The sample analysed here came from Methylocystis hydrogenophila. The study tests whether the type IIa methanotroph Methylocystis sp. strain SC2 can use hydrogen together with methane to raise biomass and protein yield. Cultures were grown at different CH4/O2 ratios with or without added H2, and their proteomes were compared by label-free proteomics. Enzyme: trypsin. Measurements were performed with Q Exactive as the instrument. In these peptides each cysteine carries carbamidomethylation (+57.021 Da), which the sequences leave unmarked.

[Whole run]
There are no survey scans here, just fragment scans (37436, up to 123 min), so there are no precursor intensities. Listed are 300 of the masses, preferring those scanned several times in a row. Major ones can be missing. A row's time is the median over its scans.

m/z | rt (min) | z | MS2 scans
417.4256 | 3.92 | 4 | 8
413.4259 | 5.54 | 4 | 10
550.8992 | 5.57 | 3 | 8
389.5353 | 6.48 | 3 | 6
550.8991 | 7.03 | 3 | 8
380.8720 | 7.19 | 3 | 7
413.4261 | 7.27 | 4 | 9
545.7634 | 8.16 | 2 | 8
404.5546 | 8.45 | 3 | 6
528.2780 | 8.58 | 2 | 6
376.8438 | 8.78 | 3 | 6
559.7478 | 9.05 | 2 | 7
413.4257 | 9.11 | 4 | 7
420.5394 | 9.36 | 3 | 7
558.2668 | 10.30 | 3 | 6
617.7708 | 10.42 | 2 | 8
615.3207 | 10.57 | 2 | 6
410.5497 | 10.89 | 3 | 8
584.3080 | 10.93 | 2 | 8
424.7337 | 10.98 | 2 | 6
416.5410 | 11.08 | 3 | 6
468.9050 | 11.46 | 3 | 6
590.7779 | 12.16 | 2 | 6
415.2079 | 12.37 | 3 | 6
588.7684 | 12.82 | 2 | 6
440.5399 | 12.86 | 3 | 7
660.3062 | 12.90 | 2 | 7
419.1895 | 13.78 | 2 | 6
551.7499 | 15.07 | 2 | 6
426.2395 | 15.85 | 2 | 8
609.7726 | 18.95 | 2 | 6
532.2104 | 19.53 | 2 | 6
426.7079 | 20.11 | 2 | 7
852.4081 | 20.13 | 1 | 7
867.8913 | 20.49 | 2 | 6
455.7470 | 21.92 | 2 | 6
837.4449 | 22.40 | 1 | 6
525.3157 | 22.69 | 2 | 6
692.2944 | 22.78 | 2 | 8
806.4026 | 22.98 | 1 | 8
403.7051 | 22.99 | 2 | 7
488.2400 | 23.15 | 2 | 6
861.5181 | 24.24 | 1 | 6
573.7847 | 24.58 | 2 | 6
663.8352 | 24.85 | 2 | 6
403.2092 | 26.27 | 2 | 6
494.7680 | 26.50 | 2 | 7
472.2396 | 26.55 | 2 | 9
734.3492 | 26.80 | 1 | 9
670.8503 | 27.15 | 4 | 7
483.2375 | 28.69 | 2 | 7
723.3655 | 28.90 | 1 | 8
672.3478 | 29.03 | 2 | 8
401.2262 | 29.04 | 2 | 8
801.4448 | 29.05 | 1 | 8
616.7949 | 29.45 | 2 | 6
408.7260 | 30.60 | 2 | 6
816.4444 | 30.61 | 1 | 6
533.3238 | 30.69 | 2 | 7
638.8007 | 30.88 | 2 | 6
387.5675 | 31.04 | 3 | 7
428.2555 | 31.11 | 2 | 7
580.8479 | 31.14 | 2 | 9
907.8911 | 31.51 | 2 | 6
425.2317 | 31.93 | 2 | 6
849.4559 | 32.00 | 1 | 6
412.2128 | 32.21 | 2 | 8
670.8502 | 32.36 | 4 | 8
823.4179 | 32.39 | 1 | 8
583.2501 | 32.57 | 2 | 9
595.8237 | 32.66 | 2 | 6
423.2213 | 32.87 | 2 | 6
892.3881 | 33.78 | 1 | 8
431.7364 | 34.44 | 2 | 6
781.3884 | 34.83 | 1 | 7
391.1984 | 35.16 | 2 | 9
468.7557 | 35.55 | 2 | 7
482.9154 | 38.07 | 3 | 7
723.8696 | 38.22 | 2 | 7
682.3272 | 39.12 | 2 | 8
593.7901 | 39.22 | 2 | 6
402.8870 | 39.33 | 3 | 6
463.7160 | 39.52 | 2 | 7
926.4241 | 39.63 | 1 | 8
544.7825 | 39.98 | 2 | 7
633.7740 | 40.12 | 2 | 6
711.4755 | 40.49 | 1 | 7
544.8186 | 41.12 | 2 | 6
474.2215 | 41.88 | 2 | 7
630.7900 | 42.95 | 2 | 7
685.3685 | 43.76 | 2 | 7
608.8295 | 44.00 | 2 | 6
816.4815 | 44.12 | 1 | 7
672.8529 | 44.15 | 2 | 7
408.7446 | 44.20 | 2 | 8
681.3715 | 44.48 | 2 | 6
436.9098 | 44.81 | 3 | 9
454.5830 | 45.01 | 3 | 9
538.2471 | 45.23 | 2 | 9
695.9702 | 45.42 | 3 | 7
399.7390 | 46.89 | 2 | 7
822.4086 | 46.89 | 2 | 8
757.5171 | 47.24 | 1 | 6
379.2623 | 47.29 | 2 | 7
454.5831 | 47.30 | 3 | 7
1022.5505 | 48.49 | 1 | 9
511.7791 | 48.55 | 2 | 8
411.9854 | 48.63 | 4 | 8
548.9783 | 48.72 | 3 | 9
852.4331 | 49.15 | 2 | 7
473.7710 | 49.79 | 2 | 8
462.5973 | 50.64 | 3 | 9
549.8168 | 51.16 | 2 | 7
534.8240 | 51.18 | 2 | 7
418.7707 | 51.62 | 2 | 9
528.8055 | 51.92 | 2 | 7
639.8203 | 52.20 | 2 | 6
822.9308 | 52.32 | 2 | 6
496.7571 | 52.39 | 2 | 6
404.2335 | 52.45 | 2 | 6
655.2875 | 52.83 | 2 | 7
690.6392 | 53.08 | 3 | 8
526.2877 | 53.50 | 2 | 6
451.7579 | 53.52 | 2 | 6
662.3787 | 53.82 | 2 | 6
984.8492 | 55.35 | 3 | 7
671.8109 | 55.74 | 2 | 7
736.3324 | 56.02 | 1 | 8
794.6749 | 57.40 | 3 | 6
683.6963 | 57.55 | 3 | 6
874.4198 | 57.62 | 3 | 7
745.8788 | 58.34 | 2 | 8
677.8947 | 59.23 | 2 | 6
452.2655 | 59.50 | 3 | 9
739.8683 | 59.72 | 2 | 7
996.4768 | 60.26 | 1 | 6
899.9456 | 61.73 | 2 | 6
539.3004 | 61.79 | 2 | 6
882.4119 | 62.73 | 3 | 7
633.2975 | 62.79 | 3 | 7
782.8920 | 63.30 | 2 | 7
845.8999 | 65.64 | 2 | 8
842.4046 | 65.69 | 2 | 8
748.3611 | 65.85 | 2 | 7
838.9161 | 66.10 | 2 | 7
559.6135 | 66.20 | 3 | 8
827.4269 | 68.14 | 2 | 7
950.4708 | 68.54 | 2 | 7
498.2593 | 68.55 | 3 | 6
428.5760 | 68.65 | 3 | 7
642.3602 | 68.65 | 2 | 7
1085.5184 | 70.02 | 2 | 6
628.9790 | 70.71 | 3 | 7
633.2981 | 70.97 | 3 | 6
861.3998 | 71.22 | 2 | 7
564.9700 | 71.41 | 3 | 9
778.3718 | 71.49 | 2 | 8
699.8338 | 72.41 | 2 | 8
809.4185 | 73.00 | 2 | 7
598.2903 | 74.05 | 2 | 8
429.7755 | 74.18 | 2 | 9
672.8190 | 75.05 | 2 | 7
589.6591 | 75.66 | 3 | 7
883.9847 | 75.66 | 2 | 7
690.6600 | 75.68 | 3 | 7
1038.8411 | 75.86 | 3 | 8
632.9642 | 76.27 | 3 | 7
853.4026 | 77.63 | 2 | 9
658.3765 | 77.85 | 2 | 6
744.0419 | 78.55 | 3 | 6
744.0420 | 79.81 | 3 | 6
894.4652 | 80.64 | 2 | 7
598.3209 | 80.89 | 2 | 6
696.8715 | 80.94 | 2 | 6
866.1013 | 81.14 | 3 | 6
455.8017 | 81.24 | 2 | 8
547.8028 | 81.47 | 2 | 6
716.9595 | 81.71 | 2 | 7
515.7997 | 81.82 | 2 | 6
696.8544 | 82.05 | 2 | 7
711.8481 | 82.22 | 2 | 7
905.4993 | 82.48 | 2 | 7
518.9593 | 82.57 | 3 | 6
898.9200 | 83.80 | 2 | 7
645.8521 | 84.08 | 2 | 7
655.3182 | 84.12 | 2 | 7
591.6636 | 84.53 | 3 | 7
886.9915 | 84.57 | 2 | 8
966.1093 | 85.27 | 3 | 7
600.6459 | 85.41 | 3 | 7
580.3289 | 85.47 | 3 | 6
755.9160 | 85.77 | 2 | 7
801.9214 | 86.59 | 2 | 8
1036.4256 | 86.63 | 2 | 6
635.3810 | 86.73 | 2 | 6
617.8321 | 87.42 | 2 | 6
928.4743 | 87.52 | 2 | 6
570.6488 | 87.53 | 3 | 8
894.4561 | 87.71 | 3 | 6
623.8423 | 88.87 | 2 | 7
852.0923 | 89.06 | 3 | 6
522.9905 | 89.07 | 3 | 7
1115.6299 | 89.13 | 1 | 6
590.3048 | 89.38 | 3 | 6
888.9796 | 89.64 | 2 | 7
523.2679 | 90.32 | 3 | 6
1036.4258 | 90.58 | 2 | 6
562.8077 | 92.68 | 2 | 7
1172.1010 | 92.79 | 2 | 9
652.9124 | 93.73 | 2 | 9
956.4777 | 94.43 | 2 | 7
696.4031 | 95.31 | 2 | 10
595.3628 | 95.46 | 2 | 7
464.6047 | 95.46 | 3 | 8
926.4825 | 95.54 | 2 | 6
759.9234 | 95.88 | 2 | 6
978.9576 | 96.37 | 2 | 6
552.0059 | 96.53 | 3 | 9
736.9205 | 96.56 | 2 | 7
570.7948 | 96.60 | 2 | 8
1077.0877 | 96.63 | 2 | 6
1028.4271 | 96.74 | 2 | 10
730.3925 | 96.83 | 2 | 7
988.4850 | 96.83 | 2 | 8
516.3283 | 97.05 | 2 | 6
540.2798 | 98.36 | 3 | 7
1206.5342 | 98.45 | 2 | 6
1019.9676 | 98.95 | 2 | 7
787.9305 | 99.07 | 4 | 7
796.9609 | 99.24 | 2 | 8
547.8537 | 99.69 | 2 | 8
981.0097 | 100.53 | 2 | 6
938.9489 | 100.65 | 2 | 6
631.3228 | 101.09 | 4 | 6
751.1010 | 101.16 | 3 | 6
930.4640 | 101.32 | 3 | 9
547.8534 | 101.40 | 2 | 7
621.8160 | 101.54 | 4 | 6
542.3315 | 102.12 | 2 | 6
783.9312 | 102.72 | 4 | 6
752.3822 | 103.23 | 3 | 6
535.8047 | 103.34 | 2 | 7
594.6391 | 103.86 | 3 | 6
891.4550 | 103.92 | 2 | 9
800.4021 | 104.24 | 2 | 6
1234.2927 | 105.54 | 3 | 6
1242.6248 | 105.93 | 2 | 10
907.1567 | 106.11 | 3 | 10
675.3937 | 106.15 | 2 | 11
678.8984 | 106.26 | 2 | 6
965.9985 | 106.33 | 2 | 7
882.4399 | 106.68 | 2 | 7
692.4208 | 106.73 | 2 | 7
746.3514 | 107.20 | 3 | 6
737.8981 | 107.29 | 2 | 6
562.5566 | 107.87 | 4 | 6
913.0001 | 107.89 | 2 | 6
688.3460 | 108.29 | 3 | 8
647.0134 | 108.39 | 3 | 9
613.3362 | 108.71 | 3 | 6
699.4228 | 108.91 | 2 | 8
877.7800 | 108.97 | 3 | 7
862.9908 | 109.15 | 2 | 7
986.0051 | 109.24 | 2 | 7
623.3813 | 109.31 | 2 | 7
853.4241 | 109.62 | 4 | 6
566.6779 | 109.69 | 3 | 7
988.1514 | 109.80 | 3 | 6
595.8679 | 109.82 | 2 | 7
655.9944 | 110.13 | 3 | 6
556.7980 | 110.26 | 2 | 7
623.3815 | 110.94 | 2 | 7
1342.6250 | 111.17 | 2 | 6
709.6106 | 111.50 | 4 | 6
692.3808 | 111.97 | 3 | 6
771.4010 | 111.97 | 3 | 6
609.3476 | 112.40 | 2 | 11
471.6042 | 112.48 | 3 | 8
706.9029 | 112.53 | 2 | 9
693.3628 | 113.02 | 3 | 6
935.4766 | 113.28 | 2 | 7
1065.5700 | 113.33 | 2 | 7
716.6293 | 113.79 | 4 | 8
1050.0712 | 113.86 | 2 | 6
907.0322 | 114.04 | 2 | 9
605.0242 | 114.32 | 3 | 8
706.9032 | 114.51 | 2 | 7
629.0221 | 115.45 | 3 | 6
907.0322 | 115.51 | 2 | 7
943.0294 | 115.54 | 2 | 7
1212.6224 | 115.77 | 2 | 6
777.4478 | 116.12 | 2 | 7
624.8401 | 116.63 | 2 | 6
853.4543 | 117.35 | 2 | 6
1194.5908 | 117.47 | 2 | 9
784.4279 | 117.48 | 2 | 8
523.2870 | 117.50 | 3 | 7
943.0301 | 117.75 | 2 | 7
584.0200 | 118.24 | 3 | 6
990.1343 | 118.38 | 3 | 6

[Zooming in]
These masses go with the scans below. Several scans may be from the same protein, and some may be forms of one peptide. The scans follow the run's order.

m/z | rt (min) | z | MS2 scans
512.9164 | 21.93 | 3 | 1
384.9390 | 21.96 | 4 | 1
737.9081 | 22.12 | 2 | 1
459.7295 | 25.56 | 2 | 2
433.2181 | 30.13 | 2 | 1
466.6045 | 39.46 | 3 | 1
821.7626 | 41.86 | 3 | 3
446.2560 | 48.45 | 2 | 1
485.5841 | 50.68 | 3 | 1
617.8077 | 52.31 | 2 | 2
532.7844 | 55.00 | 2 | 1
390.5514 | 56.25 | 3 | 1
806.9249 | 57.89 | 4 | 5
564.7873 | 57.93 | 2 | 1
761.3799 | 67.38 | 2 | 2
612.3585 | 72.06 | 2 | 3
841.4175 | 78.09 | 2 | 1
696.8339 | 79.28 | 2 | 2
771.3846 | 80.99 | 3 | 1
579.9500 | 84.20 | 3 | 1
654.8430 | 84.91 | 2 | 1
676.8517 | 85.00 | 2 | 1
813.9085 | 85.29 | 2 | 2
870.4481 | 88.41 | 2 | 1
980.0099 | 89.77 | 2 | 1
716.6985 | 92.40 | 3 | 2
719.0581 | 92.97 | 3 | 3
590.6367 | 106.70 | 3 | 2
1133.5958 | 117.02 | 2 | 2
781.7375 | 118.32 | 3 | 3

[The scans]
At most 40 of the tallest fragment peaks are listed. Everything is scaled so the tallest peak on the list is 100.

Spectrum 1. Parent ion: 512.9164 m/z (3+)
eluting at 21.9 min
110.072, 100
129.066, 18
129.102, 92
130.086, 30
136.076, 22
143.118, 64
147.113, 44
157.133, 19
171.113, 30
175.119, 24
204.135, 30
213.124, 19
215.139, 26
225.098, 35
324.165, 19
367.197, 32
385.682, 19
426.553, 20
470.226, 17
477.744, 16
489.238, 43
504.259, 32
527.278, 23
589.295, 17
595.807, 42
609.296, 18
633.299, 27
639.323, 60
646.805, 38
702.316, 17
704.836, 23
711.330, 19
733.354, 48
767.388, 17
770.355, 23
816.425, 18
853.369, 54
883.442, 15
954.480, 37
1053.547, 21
Ion assignments:
147.113: y1
204.135: y2
367.197: y3
504.259: y4
633.299: y5
770.355: y6
385.682: y6^2
883.442: y7
954.480: y8
477.744: y8^2
1053.547: y9
527.278: y9^2
595.807: y10^2
639.323: y11^2
426.553: y11^3
704.836: y12^2
733.354: y13^2
489.238: y13^3
129.066: b2
767.388: b8
129.102: y1-H2O
130.086: y1-NH3
143.118: internal VA-CO
171.113: internal VA
225.098: internal SH
324.165: internal SHV
110.072: imm(H)
136.076: imm(Y)
Peptide: AGMSHVALHEHYGK (0.99)
Source protein: DGQHR domain-containing protein (EHO51_09110, A0A3G8M561, Methylocystis rosea)

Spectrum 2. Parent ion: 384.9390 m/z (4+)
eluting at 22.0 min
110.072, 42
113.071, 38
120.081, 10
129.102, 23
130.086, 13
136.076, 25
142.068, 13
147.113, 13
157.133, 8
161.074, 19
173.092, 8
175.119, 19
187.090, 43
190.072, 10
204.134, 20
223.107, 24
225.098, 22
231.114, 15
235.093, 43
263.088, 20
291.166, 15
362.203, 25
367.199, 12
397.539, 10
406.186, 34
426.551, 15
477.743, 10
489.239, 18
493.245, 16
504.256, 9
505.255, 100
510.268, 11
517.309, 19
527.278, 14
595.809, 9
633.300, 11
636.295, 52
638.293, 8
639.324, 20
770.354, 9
Same neutral mass as scan 1, in a different charge state and at about the same time. Shared peaks include scan 1's y5, y6, y8^2, y9^2, y10^2, y11^2, y11^3 and y13^3.
Ion assignments:
147.113: y1
204.134: y2
367.199: y3
504.256: y4
633.300: y5
770.354: y6
477.743: y8^2
527.278: y9^2
595.809: y10^2
397.539: y10^3
639.324: y11^2
426.551: y11^3
489.239: y13^3
129.102: y1-H2O
130.086: y1-NH3
636.295: b7-H2O
110.072: imm(H)
136.076: imm(Y)
Peptide: AGMSHVALHEHYGK (0.99)
Source protein: DGQHR domain-containing protein (EHO51_09110, A0A3G8M561, Methylocystis rosea)

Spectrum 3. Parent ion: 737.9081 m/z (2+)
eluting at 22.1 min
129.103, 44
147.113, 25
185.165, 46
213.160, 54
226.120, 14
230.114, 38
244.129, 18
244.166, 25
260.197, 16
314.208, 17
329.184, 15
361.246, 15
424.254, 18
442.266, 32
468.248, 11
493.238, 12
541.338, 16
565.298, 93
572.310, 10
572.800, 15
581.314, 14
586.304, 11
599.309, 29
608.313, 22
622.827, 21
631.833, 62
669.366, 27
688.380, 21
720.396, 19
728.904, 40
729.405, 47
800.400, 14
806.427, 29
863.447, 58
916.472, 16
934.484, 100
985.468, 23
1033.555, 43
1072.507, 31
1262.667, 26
Ion assignments:
147.113: y1
260.197: y2
361.246: y3
669.366: y6
806.427: y7
863.447: y8
934.484: y9
1033.555: y10
581.314: y11^2
1262.667: y12
631.833: y12^2
688.380: y13^2
213.160: b2
314.208: b3
442.266: b4
541.338: b5
608.313: b12^2
129.103: y1-H2O
916.472: y9-H2O
572.310: y11-H2O^2
572.800: y11-NH3^2
622.827: y12-H2O^2
424.254: b4-H2O
599.309: b12-H2O^2
185.165: a2
728.904: prec-H2O^2
729.405: prec-NH3^2
230.114: internal TQ
329.184: internal TQV
Peptide: VLTQVAGHGNHTIK (0.99)
Source protein: Aspartate aminotransferase family protein (EHO51_07060, A0A3G8MBA4, Methylocystis rosea)

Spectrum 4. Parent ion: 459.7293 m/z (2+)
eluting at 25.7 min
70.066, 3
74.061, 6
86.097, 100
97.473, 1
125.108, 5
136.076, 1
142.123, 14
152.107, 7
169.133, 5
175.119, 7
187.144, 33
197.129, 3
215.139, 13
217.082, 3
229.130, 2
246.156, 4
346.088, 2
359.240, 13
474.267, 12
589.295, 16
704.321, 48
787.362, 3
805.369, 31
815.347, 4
Ion assignments:
175.119: y1
246.156: y2
359.240: y3
474.267: y4
589.295: y5
704.321: y6
805.369: y7
215.139: b2
229.130: y2-NH3
787.362: y7-H2O
197.129: b2-H2O
187.144: a2
217.082: internal TD
346.088: internal DDD
74.061: imm(T)
86.097: imm(L/I)
Peptide: LTDDDLAR (0.99)
Source protein: CsbD family protein (F7D13_05495, A0ABX6EGI7, Methylocystis rosea)

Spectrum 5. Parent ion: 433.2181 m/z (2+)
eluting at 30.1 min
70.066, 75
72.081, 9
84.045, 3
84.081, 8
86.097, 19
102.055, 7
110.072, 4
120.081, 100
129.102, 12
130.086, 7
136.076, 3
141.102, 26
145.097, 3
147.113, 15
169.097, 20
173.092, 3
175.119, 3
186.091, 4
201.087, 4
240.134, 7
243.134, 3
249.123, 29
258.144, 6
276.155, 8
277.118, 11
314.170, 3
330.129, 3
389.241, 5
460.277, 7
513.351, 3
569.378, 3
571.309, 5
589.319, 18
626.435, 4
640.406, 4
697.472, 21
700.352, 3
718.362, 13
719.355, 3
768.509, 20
Ion assignments:
147.113: y1
276.155: y2
389.241: y3
201.087: b2
330.129: b3
129.102: y1-H2O
130.086: y1-NH3
258.144: y2-H2O
173.092: a2
84.045: imm(E-H2O)
84.081: imm(K-NH3)
86.097: imm(L/I)
102.055: imm(E)
120.081: imm(F)
Peptide: AEEFIEK (0.65); alternatively another sequence or form (0.35)
Source protein: Phosphomethylpyrimidine synthase (thiC, A0A9W6GUJ9, Methylocystis echinoides), if the peptide is right

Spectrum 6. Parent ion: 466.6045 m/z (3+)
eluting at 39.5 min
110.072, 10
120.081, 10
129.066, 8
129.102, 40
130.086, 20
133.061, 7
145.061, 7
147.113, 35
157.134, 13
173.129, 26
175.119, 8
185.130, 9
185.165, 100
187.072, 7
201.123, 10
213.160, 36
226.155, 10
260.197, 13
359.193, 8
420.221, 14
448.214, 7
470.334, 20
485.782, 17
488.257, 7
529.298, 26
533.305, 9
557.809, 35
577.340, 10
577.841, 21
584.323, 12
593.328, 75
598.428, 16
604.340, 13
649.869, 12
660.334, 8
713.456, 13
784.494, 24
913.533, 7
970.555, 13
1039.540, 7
Ion assignments:
147.113: y1
260.197: y2
470.334: y4
598.428: y5
713.456: y6
784.494: y7
913.533: y8
970.555: y9
485.782: y9^2
529.298: y10^2
557.809: y11^2
593.328: y12^2
649.869: y13^2
213.160: b2
129.102: y1-H2O
130.086: y1-NH3
584.323: y12-H2O^2
185.165: a2
129.066: internal AG
145.061: internal GS
157.134: internal LA-CO
185.130: internal LA
187.072: internal GE
226.155: internal KP
Peptide: VLAGSGEADKPLLK (0.99)
Source protein: DUF2063 domain-containing protein (EHO51_09555, A0A3G8M5E0, Methylocystis rosea)

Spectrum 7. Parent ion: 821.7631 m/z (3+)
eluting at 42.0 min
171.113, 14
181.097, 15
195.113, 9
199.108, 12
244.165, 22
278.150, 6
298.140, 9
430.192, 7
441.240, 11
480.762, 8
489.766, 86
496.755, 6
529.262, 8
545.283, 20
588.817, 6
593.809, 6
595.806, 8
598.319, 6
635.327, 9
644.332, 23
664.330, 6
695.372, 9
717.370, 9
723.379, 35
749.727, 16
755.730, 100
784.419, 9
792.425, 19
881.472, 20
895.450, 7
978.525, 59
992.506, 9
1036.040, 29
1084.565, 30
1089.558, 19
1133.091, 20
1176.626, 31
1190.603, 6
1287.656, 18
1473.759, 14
Ion assignments: nothing assigned
Peptide: none found

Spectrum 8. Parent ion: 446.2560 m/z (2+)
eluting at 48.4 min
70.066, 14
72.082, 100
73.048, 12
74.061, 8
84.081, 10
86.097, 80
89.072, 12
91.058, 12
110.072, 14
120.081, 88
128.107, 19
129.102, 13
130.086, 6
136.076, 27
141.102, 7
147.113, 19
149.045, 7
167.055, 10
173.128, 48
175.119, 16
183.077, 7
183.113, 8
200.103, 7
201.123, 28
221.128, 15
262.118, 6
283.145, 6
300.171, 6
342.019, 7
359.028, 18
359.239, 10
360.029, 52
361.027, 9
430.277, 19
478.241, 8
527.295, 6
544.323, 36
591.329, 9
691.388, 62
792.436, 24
Ion assignments:
175.119: y1
359.239: y3
430.277: y4
544.323: y5
691.388: y6
792.436: y7
201.123: b2
527.295: y5-NH3
183.113: b2-H2O
173.128: a2
262.118: internal FN
72.082: imm(V)
74.061: imm(T)
86.097: imm(L/I)
120.081: imm(F)
Peptide: VTFNAALR (0.99)
Source protein: DGQHR domain-containing protein (EHO51_09110, A0A3G8M561, Methylocystis rosea)

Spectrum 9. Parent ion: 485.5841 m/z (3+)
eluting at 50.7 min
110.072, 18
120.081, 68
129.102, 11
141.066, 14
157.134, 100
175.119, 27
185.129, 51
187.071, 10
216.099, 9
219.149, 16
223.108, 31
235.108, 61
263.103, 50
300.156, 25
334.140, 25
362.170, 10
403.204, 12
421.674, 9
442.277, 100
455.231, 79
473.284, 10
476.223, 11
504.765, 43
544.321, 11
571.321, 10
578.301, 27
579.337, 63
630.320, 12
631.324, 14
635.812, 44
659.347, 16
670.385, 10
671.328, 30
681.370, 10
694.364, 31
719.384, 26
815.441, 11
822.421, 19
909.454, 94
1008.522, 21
Ion assignments:
175.119: y1
442.277: y4
579.337: y5
694.364: y6
822.421: y7
909.454: y8
455.231: y8^2
1008.522: y9
504.765: y9^2
578.301: y10^2
635.812: y11^2
671.328: y12^2
185.129: b2
300.156: b3
403.204: y7-NH3^2
157.134: a2
187.071: internal AD
216.099: internal SQ
235.108: internal DF-CO
263.103: internal DF
334.140: internal ADF
362.170: internal DFV
110.072: imm(H)
120.081: imm(F)
Peptide: LADFVSQDHPGLR (0.99)
Source protein: DUF2063 domain-containing protein (EHO51_09555, A0A3G8M5E0, Methylocystis rosea)

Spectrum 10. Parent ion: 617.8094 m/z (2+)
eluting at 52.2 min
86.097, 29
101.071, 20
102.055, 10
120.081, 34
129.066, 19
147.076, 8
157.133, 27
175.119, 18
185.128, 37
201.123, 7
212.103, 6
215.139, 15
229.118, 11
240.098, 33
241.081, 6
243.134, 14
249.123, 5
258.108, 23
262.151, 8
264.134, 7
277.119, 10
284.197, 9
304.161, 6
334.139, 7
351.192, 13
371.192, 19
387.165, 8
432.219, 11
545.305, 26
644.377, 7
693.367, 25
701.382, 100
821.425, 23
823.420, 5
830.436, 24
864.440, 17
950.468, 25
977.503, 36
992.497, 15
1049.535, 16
Ion assignments:
175.119: y1
304.161: y2
432.219: y3
545.305: y4
644.377: y5
830.436: y7
977.503: y8
258.108: b2
240.098: b2-H2O
241.081: b2-NH3
387.165: b3-H2O
102.055: a1
249.123: internal FE-CO
277.119: internal FE
334.139: internal FEG
371.192: internal LQE
86.097: imm(L/I)
101.071: imm(Q)
120.081: imm(F)
Peptide: EQFEGVLQER (0.90)
Source protein: CsbD family protein (F7D13_05495, A0ABX6EGI7, Methylocystis rosea)

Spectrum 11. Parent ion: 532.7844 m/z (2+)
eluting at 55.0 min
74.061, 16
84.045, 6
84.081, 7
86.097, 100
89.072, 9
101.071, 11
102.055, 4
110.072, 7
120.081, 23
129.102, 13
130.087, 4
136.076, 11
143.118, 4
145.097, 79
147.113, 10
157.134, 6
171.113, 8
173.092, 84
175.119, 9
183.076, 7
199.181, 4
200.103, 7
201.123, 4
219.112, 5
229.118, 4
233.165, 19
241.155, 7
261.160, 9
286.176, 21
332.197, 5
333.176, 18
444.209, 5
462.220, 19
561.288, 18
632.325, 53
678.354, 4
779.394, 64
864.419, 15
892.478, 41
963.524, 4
Ion assignments:
147.113: y1
333.176: y3
462.220: y4
561.288: y5
632.325: y6
779.394: y7
892.478: y8
173.092: b2
286.176: b3
129.102: y1-H2O
130.087: y1-NH3
444.209: y4-H2O
74.061: a1
145.097: a2
143.118: internal AV-CO
171.113: internal AV
201.123: internal VE-CO
219.112: internal FA
229.118: internal VE
233.165: internal LF-CO
261.160: internal LF
332.197: internal ALF
84.045: imm(E-H2O)
84.081: imm(K-NH3)
86.097: imm(L/I)
102.055: imm(E)
120.081: imm(F)
Peptide: TALFAVEGEK (0.99)
Source protein: Polyhydroxyalkanoate depolymerase (phaZ, A0A3G8M1A5, Methylocystis rosea)

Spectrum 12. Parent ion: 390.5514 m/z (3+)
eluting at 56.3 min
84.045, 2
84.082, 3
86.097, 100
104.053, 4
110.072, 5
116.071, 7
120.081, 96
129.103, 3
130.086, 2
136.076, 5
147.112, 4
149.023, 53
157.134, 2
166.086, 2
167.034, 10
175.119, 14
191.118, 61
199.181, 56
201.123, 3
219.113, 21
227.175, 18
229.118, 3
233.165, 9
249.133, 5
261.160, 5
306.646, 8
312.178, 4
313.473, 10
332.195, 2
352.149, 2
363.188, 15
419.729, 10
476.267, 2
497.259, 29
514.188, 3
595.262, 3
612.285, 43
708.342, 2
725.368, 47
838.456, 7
Ion assignments:
175.119: y1
312.178: y2
497.259: y4
249.133: y4^2
612.285: y5
306.646: y5^2
725.368: y6
363.188: y6^2
838.456: y7
419.729: y7^2
219.113: b2
332.195: b3
595.262: y5-NH3
708.342: y6-NH3
191.118: a2
199.181: internal LI-CO
201.123: internal ID-CO
227.175: internal LI
229.118: internal ID
233.165: internal FL-CO
261.160: internal FL
84.045: imm(Q-NH3)
86.097: imm(L/I)
110.072: imm(H)
120.081: imm(F)
Peptide: AFLIIDGQHR (0.99)
Source protein: DGQHR domain-containing protein (EHO51_09110, A0A3G8M561, Methylocystis rosea)

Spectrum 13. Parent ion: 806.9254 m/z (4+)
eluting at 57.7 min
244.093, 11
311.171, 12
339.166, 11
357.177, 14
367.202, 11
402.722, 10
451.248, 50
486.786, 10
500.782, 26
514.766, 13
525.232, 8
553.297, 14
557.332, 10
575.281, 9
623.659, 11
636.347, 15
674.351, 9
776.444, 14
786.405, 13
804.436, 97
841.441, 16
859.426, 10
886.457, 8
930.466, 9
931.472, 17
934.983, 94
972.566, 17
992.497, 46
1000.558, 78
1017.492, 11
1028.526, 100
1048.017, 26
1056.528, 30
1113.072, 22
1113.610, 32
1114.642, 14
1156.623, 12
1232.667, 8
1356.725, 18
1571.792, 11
Ion assignments: nothing assigned
Peptide: no reliable match

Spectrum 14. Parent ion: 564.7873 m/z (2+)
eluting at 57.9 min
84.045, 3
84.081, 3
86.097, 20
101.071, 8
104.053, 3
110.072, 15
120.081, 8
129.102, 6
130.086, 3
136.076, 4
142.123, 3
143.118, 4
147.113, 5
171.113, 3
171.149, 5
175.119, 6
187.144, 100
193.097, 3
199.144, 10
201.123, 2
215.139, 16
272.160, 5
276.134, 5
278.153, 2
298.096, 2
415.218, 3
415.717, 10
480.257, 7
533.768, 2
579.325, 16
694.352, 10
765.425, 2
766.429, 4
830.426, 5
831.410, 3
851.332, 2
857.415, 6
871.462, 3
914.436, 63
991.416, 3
Ion assignments:
175.119: y1
480.257: y4
579.325: y5
694.352: y6
857.415: y7
914.436: y8
215.139: b2
272.160: b3
187.144: a2
143.118: internal IG-CO
171.113: internal IG
86.097: imm(L/I)
120.081: imm(F)
136.076: imm(Y)
Peptide: TIGYDVGFTR (0.99)
Source protein: Aspartate aminotransferase family protein (EHO51_07060, A0A3G8MBA4, Methylocystis rosea)

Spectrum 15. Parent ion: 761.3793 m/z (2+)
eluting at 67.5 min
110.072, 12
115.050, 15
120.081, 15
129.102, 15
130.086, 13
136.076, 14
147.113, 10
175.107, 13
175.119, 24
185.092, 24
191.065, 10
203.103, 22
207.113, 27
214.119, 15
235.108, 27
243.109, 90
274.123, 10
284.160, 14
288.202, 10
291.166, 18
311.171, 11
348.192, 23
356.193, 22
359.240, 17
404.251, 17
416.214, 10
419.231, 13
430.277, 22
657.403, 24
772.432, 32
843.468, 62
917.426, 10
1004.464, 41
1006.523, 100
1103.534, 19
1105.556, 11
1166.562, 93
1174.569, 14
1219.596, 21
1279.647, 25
Ion assignments:
175.119: y1
288.202: y2
359.240: y3
430.277: y4
657.403: y6
772.432: y7
843.468: y8
1006.523: y9
1166.562: y10
1279.647: y11
115.050: b2
243.109: b3
356.193: b4
207.113: internal YA-CO
235.108: internal YA
274.123: internal LC
136.076: imm(Y)
Peptide: GGQLCYADNIAALR (0.99)
Source protein: Ribulose-phosphate 3-epimerase (rpe, A0A3G8M050, Methylocystis rosea)

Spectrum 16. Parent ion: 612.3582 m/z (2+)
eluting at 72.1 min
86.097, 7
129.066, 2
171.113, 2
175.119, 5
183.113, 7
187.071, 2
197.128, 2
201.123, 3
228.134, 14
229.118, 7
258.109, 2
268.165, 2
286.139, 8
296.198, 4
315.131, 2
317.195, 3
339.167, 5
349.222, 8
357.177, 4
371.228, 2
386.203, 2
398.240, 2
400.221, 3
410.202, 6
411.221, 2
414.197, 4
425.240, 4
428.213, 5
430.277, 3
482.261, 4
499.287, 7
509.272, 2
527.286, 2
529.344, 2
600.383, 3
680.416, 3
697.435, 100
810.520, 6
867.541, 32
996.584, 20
Ion assignments: nothing assigned
Peptide: unknown

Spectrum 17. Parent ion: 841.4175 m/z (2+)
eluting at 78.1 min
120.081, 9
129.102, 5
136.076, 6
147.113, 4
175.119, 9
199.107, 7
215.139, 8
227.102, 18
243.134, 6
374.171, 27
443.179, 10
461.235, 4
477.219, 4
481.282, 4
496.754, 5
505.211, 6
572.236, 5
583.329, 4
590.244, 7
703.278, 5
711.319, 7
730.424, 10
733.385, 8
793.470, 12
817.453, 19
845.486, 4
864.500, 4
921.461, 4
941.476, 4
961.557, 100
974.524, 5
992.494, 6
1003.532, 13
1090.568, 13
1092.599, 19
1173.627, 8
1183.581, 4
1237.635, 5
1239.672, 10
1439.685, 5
Ion assignments:
175.119: y1
730.424: y7
817.453: y8
1003.532: y9
1090.568: y10
1237.635: y11
1439.685: y13
243.134: b2
215.139: a2
120.081: imm(F)
Peptide: LESDFSWSGGQLTVR (0.90)
Source protein: Uncharacterized protein (EHO51_04395, A0A3G8M237, Methylocystis rosea)

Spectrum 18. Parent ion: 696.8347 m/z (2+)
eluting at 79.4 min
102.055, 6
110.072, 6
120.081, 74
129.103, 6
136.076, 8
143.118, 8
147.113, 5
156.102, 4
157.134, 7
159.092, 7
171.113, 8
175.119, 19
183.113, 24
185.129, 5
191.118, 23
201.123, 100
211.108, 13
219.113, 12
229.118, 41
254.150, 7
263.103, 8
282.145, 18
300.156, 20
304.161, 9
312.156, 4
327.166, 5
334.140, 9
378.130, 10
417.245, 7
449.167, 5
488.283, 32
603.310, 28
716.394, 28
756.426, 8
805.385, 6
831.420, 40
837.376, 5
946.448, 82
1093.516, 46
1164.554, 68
Ion assignments:
175.119: y1
304.161: y2
417.245: y3
488.283: y4
603.310: y5
716.394: y6
831.420: y7
946.448: y8
1093.516: y9
1164.554: y10
229.118: b2
300.156: b3
211.108: b2-H2O
282.145: b3-H2O
102.055: a1
201.123: a2
143.118: internal VA-CO
157.134: internal AL-CO
171.113: internal VA
185.129: internal AL
191.118: internal AF-CO
219.113: internal AF
263.103: internal FD
334.140: internal AFD
378.130: internal FDD
449.167: internal AFDD
120.081: imm(F)
Peptide: EVAFDDLDALER (0.99)
Source protein: Aspartate aminotransferase family protein (EHO51_07060, A0A3G8MBA4, Methylocystis rosea)

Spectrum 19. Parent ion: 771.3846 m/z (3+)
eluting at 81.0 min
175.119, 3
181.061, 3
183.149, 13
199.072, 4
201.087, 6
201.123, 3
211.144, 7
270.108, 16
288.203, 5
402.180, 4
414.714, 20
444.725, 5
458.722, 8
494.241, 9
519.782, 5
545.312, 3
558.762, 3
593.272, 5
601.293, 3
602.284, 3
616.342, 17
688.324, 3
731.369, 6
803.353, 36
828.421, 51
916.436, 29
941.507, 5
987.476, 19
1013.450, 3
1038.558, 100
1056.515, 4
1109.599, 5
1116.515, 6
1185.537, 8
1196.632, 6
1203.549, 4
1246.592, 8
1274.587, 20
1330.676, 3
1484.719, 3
Ion assignments:
175.119: y1
288.203: y2
616.342: y6
731.369: y7
828.421: y8
414.714: y8^2
941.507: y9
1038.558: y10
519.782: y10^2
1109.599: y11
1196.632: y12
601.293: b5
688.324: b6
803.353: b7
402.180: b7^2
916.436: b8
458.722: b8^2
987.476: b9
494.241: b9^2
1116.515: b10
558.762: b10^2
1203.549: b11
602.284: b11^2
1274.587: b12
1484.719: b14
1185.537: b11-H2O
593.272: b11-H2O^2
1246.592: a12
183.149: internal PL-CO
201.087: internal AE
201.123: internal LS
211.144: internal PL
Peptide: DRDTLSDIAESAPLPDAGAELR (0.99)
Source protein: DGQHR domain-containing protein (EHO51_09110, A0A3G8M561, Methylocystis rosea)

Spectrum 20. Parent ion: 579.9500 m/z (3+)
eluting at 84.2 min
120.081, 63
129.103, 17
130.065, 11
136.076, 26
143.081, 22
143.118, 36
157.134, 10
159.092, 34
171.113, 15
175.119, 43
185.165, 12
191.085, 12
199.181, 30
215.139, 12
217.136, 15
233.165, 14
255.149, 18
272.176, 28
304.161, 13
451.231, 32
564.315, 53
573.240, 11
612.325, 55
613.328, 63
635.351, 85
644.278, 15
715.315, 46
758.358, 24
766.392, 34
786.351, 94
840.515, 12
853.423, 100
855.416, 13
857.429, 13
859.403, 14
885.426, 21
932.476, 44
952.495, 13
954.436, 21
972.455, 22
Ion assignments:
175.119: y1
304.161: y2
451.231: y3
564.315: y4
635.351: y5
766.392: y6
853.423: y7
573.240: b4
885.426: b8
972.455: b9
954.436: b9-H2O
857.429: a8
143.081: internal AA
143.118: internal VA-CO
171.113: internal VA
120.081: imm(F)
159.092: imm(W)
Peptide: WRDDVAAASMALFER (0.99)
Source protein: DUF2063 domain-containing protein (EHO51_09555, A0A3G8M5E0, Methylocystis rosea)

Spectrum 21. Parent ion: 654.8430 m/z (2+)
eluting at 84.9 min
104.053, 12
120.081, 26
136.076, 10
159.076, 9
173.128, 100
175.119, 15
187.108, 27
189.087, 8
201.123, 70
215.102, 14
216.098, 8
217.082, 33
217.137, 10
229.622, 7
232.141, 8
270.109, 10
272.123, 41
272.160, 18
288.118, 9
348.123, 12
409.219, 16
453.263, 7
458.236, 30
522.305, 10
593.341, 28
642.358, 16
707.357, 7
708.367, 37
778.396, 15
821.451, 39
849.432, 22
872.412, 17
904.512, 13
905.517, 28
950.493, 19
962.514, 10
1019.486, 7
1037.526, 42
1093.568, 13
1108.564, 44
Ion assignments: nothing assigned
Peptide: unidentified
Some peaks fit a peptide that may have been co-isolated: SEMLAAMAAMGVK (2+, m/z 655.32): b2 217.082, b3 348.123, y7 707.357, y8 778.396, y9 849.432, y10 962.514

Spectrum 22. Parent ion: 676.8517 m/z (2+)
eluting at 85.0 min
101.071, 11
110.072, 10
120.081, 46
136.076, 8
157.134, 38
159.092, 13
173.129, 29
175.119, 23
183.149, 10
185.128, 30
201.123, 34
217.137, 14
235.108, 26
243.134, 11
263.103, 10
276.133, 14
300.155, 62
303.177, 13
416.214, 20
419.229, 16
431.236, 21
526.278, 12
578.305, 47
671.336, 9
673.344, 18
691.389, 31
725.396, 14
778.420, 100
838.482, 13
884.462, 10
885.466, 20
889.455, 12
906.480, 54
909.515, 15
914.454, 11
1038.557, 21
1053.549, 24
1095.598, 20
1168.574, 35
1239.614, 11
Ion assignments:
175.119: y1
303.177: y2
431.236: y3
578.305: y4
691.389: y5
778.420: y6
906.480: y7
1053.549: y8
1168.574: y9
1239.614: y10
185.128: b2
300.155: b3
889.455: y7-NH3
157.134: a2
173.129: internal SL-CO
201.123: internal SL
235.108: internal DF-CO
263.103: internal DF
276.133: internal FQ
101.071: imm(Q)
120.081: imm(F)
Peptide: LADFQSLFQQR (0.99)
Source protein: DUF2063 domain-containing protein (EHO51_09555, A0A3G8M5E0, Methylocystis rosea)

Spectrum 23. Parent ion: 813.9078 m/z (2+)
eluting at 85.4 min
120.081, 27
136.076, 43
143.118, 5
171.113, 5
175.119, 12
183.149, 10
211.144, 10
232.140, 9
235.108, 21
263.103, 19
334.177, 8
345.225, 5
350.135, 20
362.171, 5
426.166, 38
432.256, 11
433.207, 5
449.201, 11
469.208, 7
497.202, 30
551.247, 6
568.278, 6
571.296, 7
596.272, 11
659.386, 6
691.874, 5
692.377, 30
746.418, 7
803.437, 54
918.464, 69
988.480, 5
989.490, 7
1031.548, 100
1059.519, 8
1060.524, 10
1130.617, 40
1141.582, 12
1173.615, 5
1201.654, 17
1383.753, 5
Ion assignments:
175.119: y1
232.140: y2
345.225: y3
432.256: y4
659.386: y6
746.418: y7
803.437: y8
918.464: y9
1031.548: y10
1130.617: y11
1201.654: y12
263.103: b2
426.166: b3
497.202: b4
596.272: b5
235.108: a2
469.208: a4
568.278: a5
143.118: internal AV-CO
171.113: internal AV
334.177: internal YAV
350.135: internal DYA
449.201: internal DYAV
120.081: imm(F)
136.076: imm(Y)
Peptide: FDYAVLDGSNLSLGR (0.99)
Source protein: Pentapeptide repeat-containing protein (F7D13_08130, A0ABX6EH96, Methylocystis rosea)

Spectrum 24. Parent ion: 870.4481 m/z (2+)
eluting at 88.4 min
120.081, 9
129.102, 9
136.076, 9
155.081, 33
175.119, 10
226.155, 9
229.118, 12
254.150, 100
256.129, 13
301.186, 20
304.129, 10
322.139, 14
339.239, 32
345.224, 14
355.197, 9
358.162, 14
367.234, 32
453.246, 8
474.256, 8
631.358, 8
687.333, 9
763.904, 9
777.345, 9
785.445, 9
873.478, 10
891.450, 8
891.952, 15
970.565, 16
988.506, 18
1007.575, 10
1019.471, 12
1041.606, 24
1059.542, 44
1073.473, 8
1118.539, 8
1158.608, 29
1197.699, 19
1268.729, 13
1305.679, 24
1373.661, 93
Ion assignments:
175.119: y1
345.224: y3
631.358: y6
873.478: y8
988.506: y9
1059.542: y10
1158.608: y11
1305.679: y12
322.139: b3
304.129: b3-H2O
358.162: internal DEI
120.081: imm(F)
136.076: imm(Y)
Peptide: YGTLFVADEIQTGLGR (0.99)
Source protein: a variant or close relative of Aspartate aminotransferase family protein (EHO51_07060, A0A3G8MBA4, Methylocystis rosea)
Further peaks fit a co-eluting peptide: PGVLPSAVLEMTDEPGK (2+, m/z 870.45): b2 155.081, b3 254.150, y3 301.186, b4 367.234, y7 777.345, y9 1019.471, y10 1118.539, y13 1373.661

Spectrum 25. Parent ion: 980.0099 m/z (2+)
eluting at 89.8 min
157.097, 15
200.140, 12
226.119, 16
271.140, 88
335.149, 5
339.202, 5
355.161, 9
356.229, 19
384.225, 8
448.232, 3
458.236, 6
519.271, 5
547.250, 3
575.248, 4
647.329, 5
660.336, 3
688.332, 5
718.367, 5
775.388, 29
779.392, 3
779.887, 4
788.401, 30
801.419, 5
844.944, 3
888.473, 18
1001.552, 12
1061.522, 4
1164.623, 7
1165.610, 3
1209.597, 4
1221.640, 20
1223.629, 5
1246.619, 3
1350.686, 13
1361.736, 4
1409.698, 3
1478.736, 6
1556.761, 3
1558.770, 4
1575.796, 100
Ion assignments:
335.149: y2
448.232: y3
519.271: y4
647.329: y5
718.367: y6
775.388: y7
888.473: y8
1001.552: y9
1164.623: y10
1221.640: y11
1350.686: y12
1478.736: y13
1575.796: y14
788.401: y14^2
844.944: y15^2
157.097: b2
271.140: b3
384.225: b4
1558.770: y14-NH3
779.392: y14-H2O^2
779.887: y14-NH3^2
356.229: a4
226.119: internal PQ
339.202: internal IPQ
355.161: internal PQE
575.248: internal PQEGY
688.332: internal PQEGYL
Peptide: GVNIPQEGYLLGAQALCR (0.99)
Source protein: Aspartate aminotransferase family protein (EHO51_07060, A0A3G8MBA4, Methylocystis rosea)

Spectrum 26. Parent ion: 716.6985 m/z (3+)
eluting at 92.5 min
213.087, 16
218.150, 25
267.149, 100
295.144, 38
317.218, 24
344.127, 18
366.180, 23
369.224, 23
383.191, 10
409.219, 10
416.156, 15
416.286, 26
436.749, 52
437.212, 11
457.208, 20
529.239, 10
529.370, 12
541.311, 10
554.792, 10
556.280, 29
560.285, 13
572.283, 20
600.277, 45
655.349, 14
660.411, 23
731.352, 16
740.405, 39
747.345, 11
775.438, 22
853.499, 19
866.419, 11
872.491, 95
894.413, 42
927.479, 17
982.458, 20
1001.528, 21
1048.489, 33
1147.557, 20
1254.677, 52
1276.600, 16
Ion assignments:
218.150: y2
317.218: y3
416.286: y4
529.370: y5
660.411: y6
775.438: y7
872.491: y8
436.749: y8^2
1001.528: y9
1254.677: y12
927.479: y17^2
295.144: b2
366.180: b3
731.352: b6
894.413: b7
1048.489: b9
1147.557: b10
1276.600: b11
267.149: a2
866.419: a7
213.087: internal PD
344.127: internal PDM
383.191: internal PGVE
416.156: internal DHY
437.212: internal AIDH
529.239: internal IDHY
556.280: internal PDMIV
655.349: internal PDMIVV
Peptide: FFAIDHYPGVEPDMIVVAK (0.99)
Source protein: Aspartate aminotransferase family protein (EHO51_07060, A0A3G8MBA4, Methylocystis rosea)

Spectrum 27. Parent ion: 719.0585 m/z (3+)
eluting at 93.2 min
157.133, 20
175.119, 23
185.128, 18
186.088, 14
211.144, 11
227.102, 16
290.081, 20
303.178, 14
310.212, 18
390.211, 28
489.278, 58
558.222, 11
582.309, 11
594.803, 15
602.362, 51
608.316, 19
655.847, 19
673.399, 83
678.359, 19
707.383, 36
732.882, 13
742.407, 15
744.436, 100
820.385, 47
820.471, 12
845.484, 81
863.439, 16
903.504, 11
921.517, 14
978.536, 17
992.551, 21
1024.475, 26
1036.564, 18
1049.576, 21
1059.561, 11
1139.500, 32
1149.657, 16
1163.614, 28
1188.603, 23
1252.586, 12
Ion assignments:
175.119: y1
303.178: y3
602.362: y6
673.399: y7
744.436: y8
845.484: y9
992.551: y10
186.088: b2
608.316: b6
707.383: b7
820.471: b8
921.517: b9
978.536: b10
1049.576: b11
1163.614: b12
582.309: b12^2
655.847: b13^2
903.504: b9-H2O
732.882: b15-H2O^2
Peptide: ANLTHAVLTGANFTAAVVTGAR (0.99)
Source protein: Pentapeptide repeat-containing protein (F7D13_08130, A0ABX6EH96, Methylocystis rosea)

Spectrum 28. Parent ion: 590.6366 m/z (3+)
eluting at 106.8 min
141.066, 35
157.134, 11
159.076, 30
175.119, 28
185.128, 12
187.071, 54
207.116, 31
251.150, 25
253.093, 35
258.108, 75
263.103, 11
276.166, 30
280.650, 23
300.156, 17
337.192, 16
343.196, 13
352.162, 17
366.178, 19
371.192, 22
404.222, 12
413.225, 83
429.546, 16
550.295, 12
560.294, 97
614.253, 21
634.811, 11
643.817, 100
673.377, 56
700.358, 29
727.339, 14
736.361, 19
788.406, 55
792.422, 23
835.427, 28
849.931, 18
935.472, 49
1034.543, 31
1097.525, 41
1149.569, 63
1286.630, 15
Ion assignments:
175.119: y1
276.166: y2
413.225: y3
207.116: y3^2
560.294: y4
280.650: y4^2
673.377: y5
337.192: y5^2
788.406: y6
935.472: y7
1034.543: y8
1149.569: y9
1286.630: y10
643.817: y10^2
700.358: y11^2
792.422: y13^2
849.931: y14^2
187.071: b2
258.108: b3
371.192: b4
736.361: b7
835.427: b8
1097.525: b10
634.811: y10-H2O^2
159.076: a2
343.196: a4
157.134: internal AL-CO
185.128: internal AL
251.150: internal LH
253.093: internal HD
263.103: internal FD
300.156: internal DAL
352.162: internal HDV
366.178: internal LHD
Peptide: ADALLHDVFDLFHTR (0.99)
Source protein: DGQHR domain-containing protein (EHO51_09110, A0A3G8M561, Methylocystis rosea)

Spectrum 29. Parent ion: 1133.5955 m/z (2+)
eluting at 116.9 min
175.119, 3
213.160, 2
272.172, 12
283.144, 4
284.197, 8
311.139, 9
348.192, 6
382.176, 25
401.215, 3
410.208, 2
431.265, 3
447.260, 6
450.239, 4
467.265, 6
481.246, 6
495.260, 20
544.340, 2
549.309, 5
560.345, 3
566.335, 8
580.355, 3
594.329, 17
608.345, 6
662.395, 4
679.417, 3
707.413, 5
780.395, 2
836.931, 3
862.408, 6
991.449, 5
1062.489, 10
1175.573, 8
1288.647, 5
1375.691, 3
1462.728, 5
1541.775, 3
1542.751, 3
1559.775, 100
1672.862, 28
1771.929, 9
Ion assignments:
175.119: y1
272.172: y2
401.215: y3
862.408: y7
991.449: y8
1062.489: y9
1175.573: y10
1288.647: y11
1375.691: y12
1462.728: y13
1559.775: y14
780.395: y14^2
1672.862: y15
836.931: y15^2
1771.929: y16
311.139: b2
382.176: b3
495.260: b4
594.329: b5
707.413: b6
1541.775: y14-H2O
1542.751: y14-NH3
283.144: a2
467.265: a4
566.335: a5
679.417: a6
213.160: internal LV
284.197: internal ALV
348.192: internal YAL
447.260: internal YALV
Peptide: FYALVLPSSLLAETCTVEPR (0.99)
Source protein: DGQHR domain-containing protein (EHO51_09110, A0A3G8M561, Methylocystis rosea)

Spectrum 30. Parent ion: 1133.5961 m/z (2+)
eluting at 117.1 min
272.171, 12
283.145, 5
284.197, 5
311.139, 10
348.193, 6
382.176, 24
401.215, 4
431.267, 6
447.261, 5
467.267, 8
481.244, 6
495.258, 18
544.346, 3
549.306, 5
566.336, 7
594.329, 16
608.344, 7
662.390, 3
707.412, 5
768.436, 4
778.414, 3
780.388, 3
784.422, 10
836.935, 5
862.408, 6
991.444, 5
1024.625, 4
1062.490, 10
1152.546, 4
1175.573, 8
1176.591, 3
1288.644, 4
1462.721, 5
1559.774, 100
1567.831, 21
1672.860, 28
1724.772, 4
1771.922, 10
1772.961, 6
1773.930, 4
The same precursor as scan 29 and at about the same time. The peaks in common include that scan's y9, y10, y13, y14, y14^2, y15, y15^2 and y16.
Ion assignments:
272.171: y2
401.215: y3
862.408: y7
991.444: y8
1062.490: y9
1175.573: y10
1462.721: y13
1559.774: y14
780.388: y14^2
1672.860: y15
836.935: y15^2
1771.922: y16
311.139: b2
382.176: b3
495.258: b4
594.329: b5
707.412: b6
283.145: a2
467.267: a4
566.336: a5
284.197: internal ALV
348.193: internal YAL
447.261: internal YALV
Peptide: FYALVLPSSLLAETCTVEPR (0.99)
Source protein: DGQHR domain-containing protein (EHO51_09110, A0A3G8M561, Methylocystis rosea)

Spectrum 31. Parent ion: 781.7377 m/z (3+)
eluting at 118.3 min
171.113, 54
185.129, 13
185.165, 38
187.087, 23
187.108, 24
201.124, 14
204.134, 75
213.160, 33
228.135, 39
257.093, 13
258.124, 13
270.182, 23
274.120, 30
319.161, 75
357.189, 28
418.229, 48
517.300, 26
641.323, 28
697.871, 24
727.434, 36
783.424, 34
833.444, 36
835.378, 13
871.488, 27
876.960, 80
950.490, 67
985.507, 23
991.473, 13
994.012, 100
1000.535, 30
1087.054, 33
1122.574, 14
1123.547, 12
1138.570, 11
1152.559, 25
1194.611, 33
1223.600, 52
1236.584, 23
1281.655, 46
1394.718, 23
Ion assignments: nothing assigned
Peptide: none found

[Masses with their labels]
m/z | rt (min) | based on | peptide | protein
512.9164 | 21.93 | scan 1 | AGMSHVALHEHYGK | DGQHR domain-containing protein (A0A3G8M561)
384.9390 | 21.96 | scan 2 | AGMSHVALHEHYGK | DGQHR domain-containing protein (A0A3G8M561)
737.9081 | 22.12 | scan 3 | VLTQVAGHGNHTIK | Aspartate aminotransferase family protein (A0A3G8MBA4)
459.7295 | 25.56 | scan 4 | LTDDDLAR | CsbD family protein (A0ABX6EGI7)
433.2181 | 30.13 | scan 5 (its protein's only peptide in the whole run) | AEEFIEK (uncertain) | thiC, if the peptide is right (rests on one peptide)
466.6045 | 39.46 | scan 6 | VLAGSGEADKPLLK | DUF2063 domain-containing protein (A0A3G8M5E0)
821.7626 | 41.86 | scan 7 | not assigned | -
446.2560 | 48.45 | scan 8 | VTFNAALR | DGQHR domain-containing protein (A0A3G8M561)
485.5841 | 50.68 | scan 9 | LADFVSQDHPGLR | DUF2063 domain-containing protein (A0A3G8M5E0)
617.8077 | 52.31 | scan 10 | EQFEGVLQER | CsbD family protein (A0ABX6EGI7)
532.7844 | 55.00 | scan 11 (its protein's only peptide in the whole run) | TALFAVEGEK | phaZ (rests on one peptide)
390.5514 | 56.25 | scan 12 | AFLIIDGQHR | DGQHR domain-containing protein (A0A3G8M561)
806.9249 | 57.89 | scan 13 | not assigned | -
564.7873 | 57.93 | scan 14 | TIGYDVGFTR | Aspartate aminotransferase family protein (A0A3G8MBA4)
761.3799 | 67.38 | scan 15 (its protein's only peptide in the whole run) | GGQLCYADNIAALR | rpe (rests on one peptide)
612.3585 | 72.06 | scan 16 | not assigned | -
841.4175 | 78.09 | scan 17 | LESDFSWSGGQLTVR | Uncharacterized protein (A0A3G8M237)
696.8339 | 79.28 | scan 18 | EVAFDDLDALER | Aspartate aminotransferase family protein (A0A3G8MBA4)
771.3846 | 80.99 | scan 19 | DRDTLSDIAESAPLPDAGAELR | DGQHR domain-containing protein (A0A3G8M561)
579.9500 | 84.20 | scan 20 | WRDDVAAASMALFER | DUF2063 domain-containing protein (A0A3G8M5E0)
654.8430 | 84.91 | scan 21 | not assigned | -
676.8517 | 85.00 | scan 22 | LADFQSLFQQR | DUF2063 domain-containing protein (A0A3G8M5E0)
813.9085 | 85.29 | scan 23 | FDYAVLDGSNLSLGR | Pentapeptide repeat-containing protein (A0ABX6EH96)
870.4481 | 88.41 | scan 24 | YGTLFVADEIQTGLGR | a variant or close relative of Aspartate aminotransferase family protein (A0A3G8MBA4)
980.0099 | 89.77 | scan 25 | GVNIPQEGYLLGAQALCR | Aspartate aminotransferase family protein (A0A3G8MBA4)
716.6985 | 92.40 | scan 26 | FFAIDHYPGVEPDMIVVAK | Aspartate aminotransferase family protein (A0A3G8MBA4)
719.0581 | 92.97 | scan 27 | ANLTHAVLTGANFTAAVVTGAR | Pentapeptide repeat-containing protein (A0ABX6EH96)
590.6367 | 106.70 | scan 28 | ADALLHDVFDLFHTR | DGQHR domain-containing protein (A0A3G8M561)
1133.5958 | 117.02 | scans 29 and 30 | FYALVLPSSLLAETCTVEPR | DGQHR domain-containing protein (A0A3G8M561)
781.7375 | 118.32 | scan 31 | not assigned | -

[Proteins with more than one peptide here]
- Scans 1, 2, 8, 12, 19, 28, 29 and 30: 6 peptides of DGQHR domain-containing protein (EHO51_09110, A0A3G8M561, Methylocystis rosea). These scans cover residues 2-23, 48-67, 129-138, 196-210, 232-239 and 329-342 of its 356 residues.
- Scans 3, 14, 18, 24, 25 and 26: 6 peptides of Aspartate aminotransferase family protein (EHO51_07060, A0A3G8MBA4, Methylocystis rosea) or of its close relatives.
- Scans 4 and 10: 2 peptides of CsbD family protein (F7D13_05495, A0ABX6EGI7, Methylocystis rosea). These scans cover residues 24-31 and 37-46 of its 67 residues.
- Scans 6, 9, 20 and 22: 4 peptides of DUF2063 domain-containing protein (EHO51_09555, A0A3G8M5E0, Methylocystis rosea). These scans cover residues 3-27, 53-65 and 108-122 of its 279 residues.
- Scans 23 and 27: 2 peptides of Pentapeptide repeat-containing protein (F7D13_08130, A0ABX6EH96, Methylocystis rosea). These scans cover residues 181-217 of its 217 residues.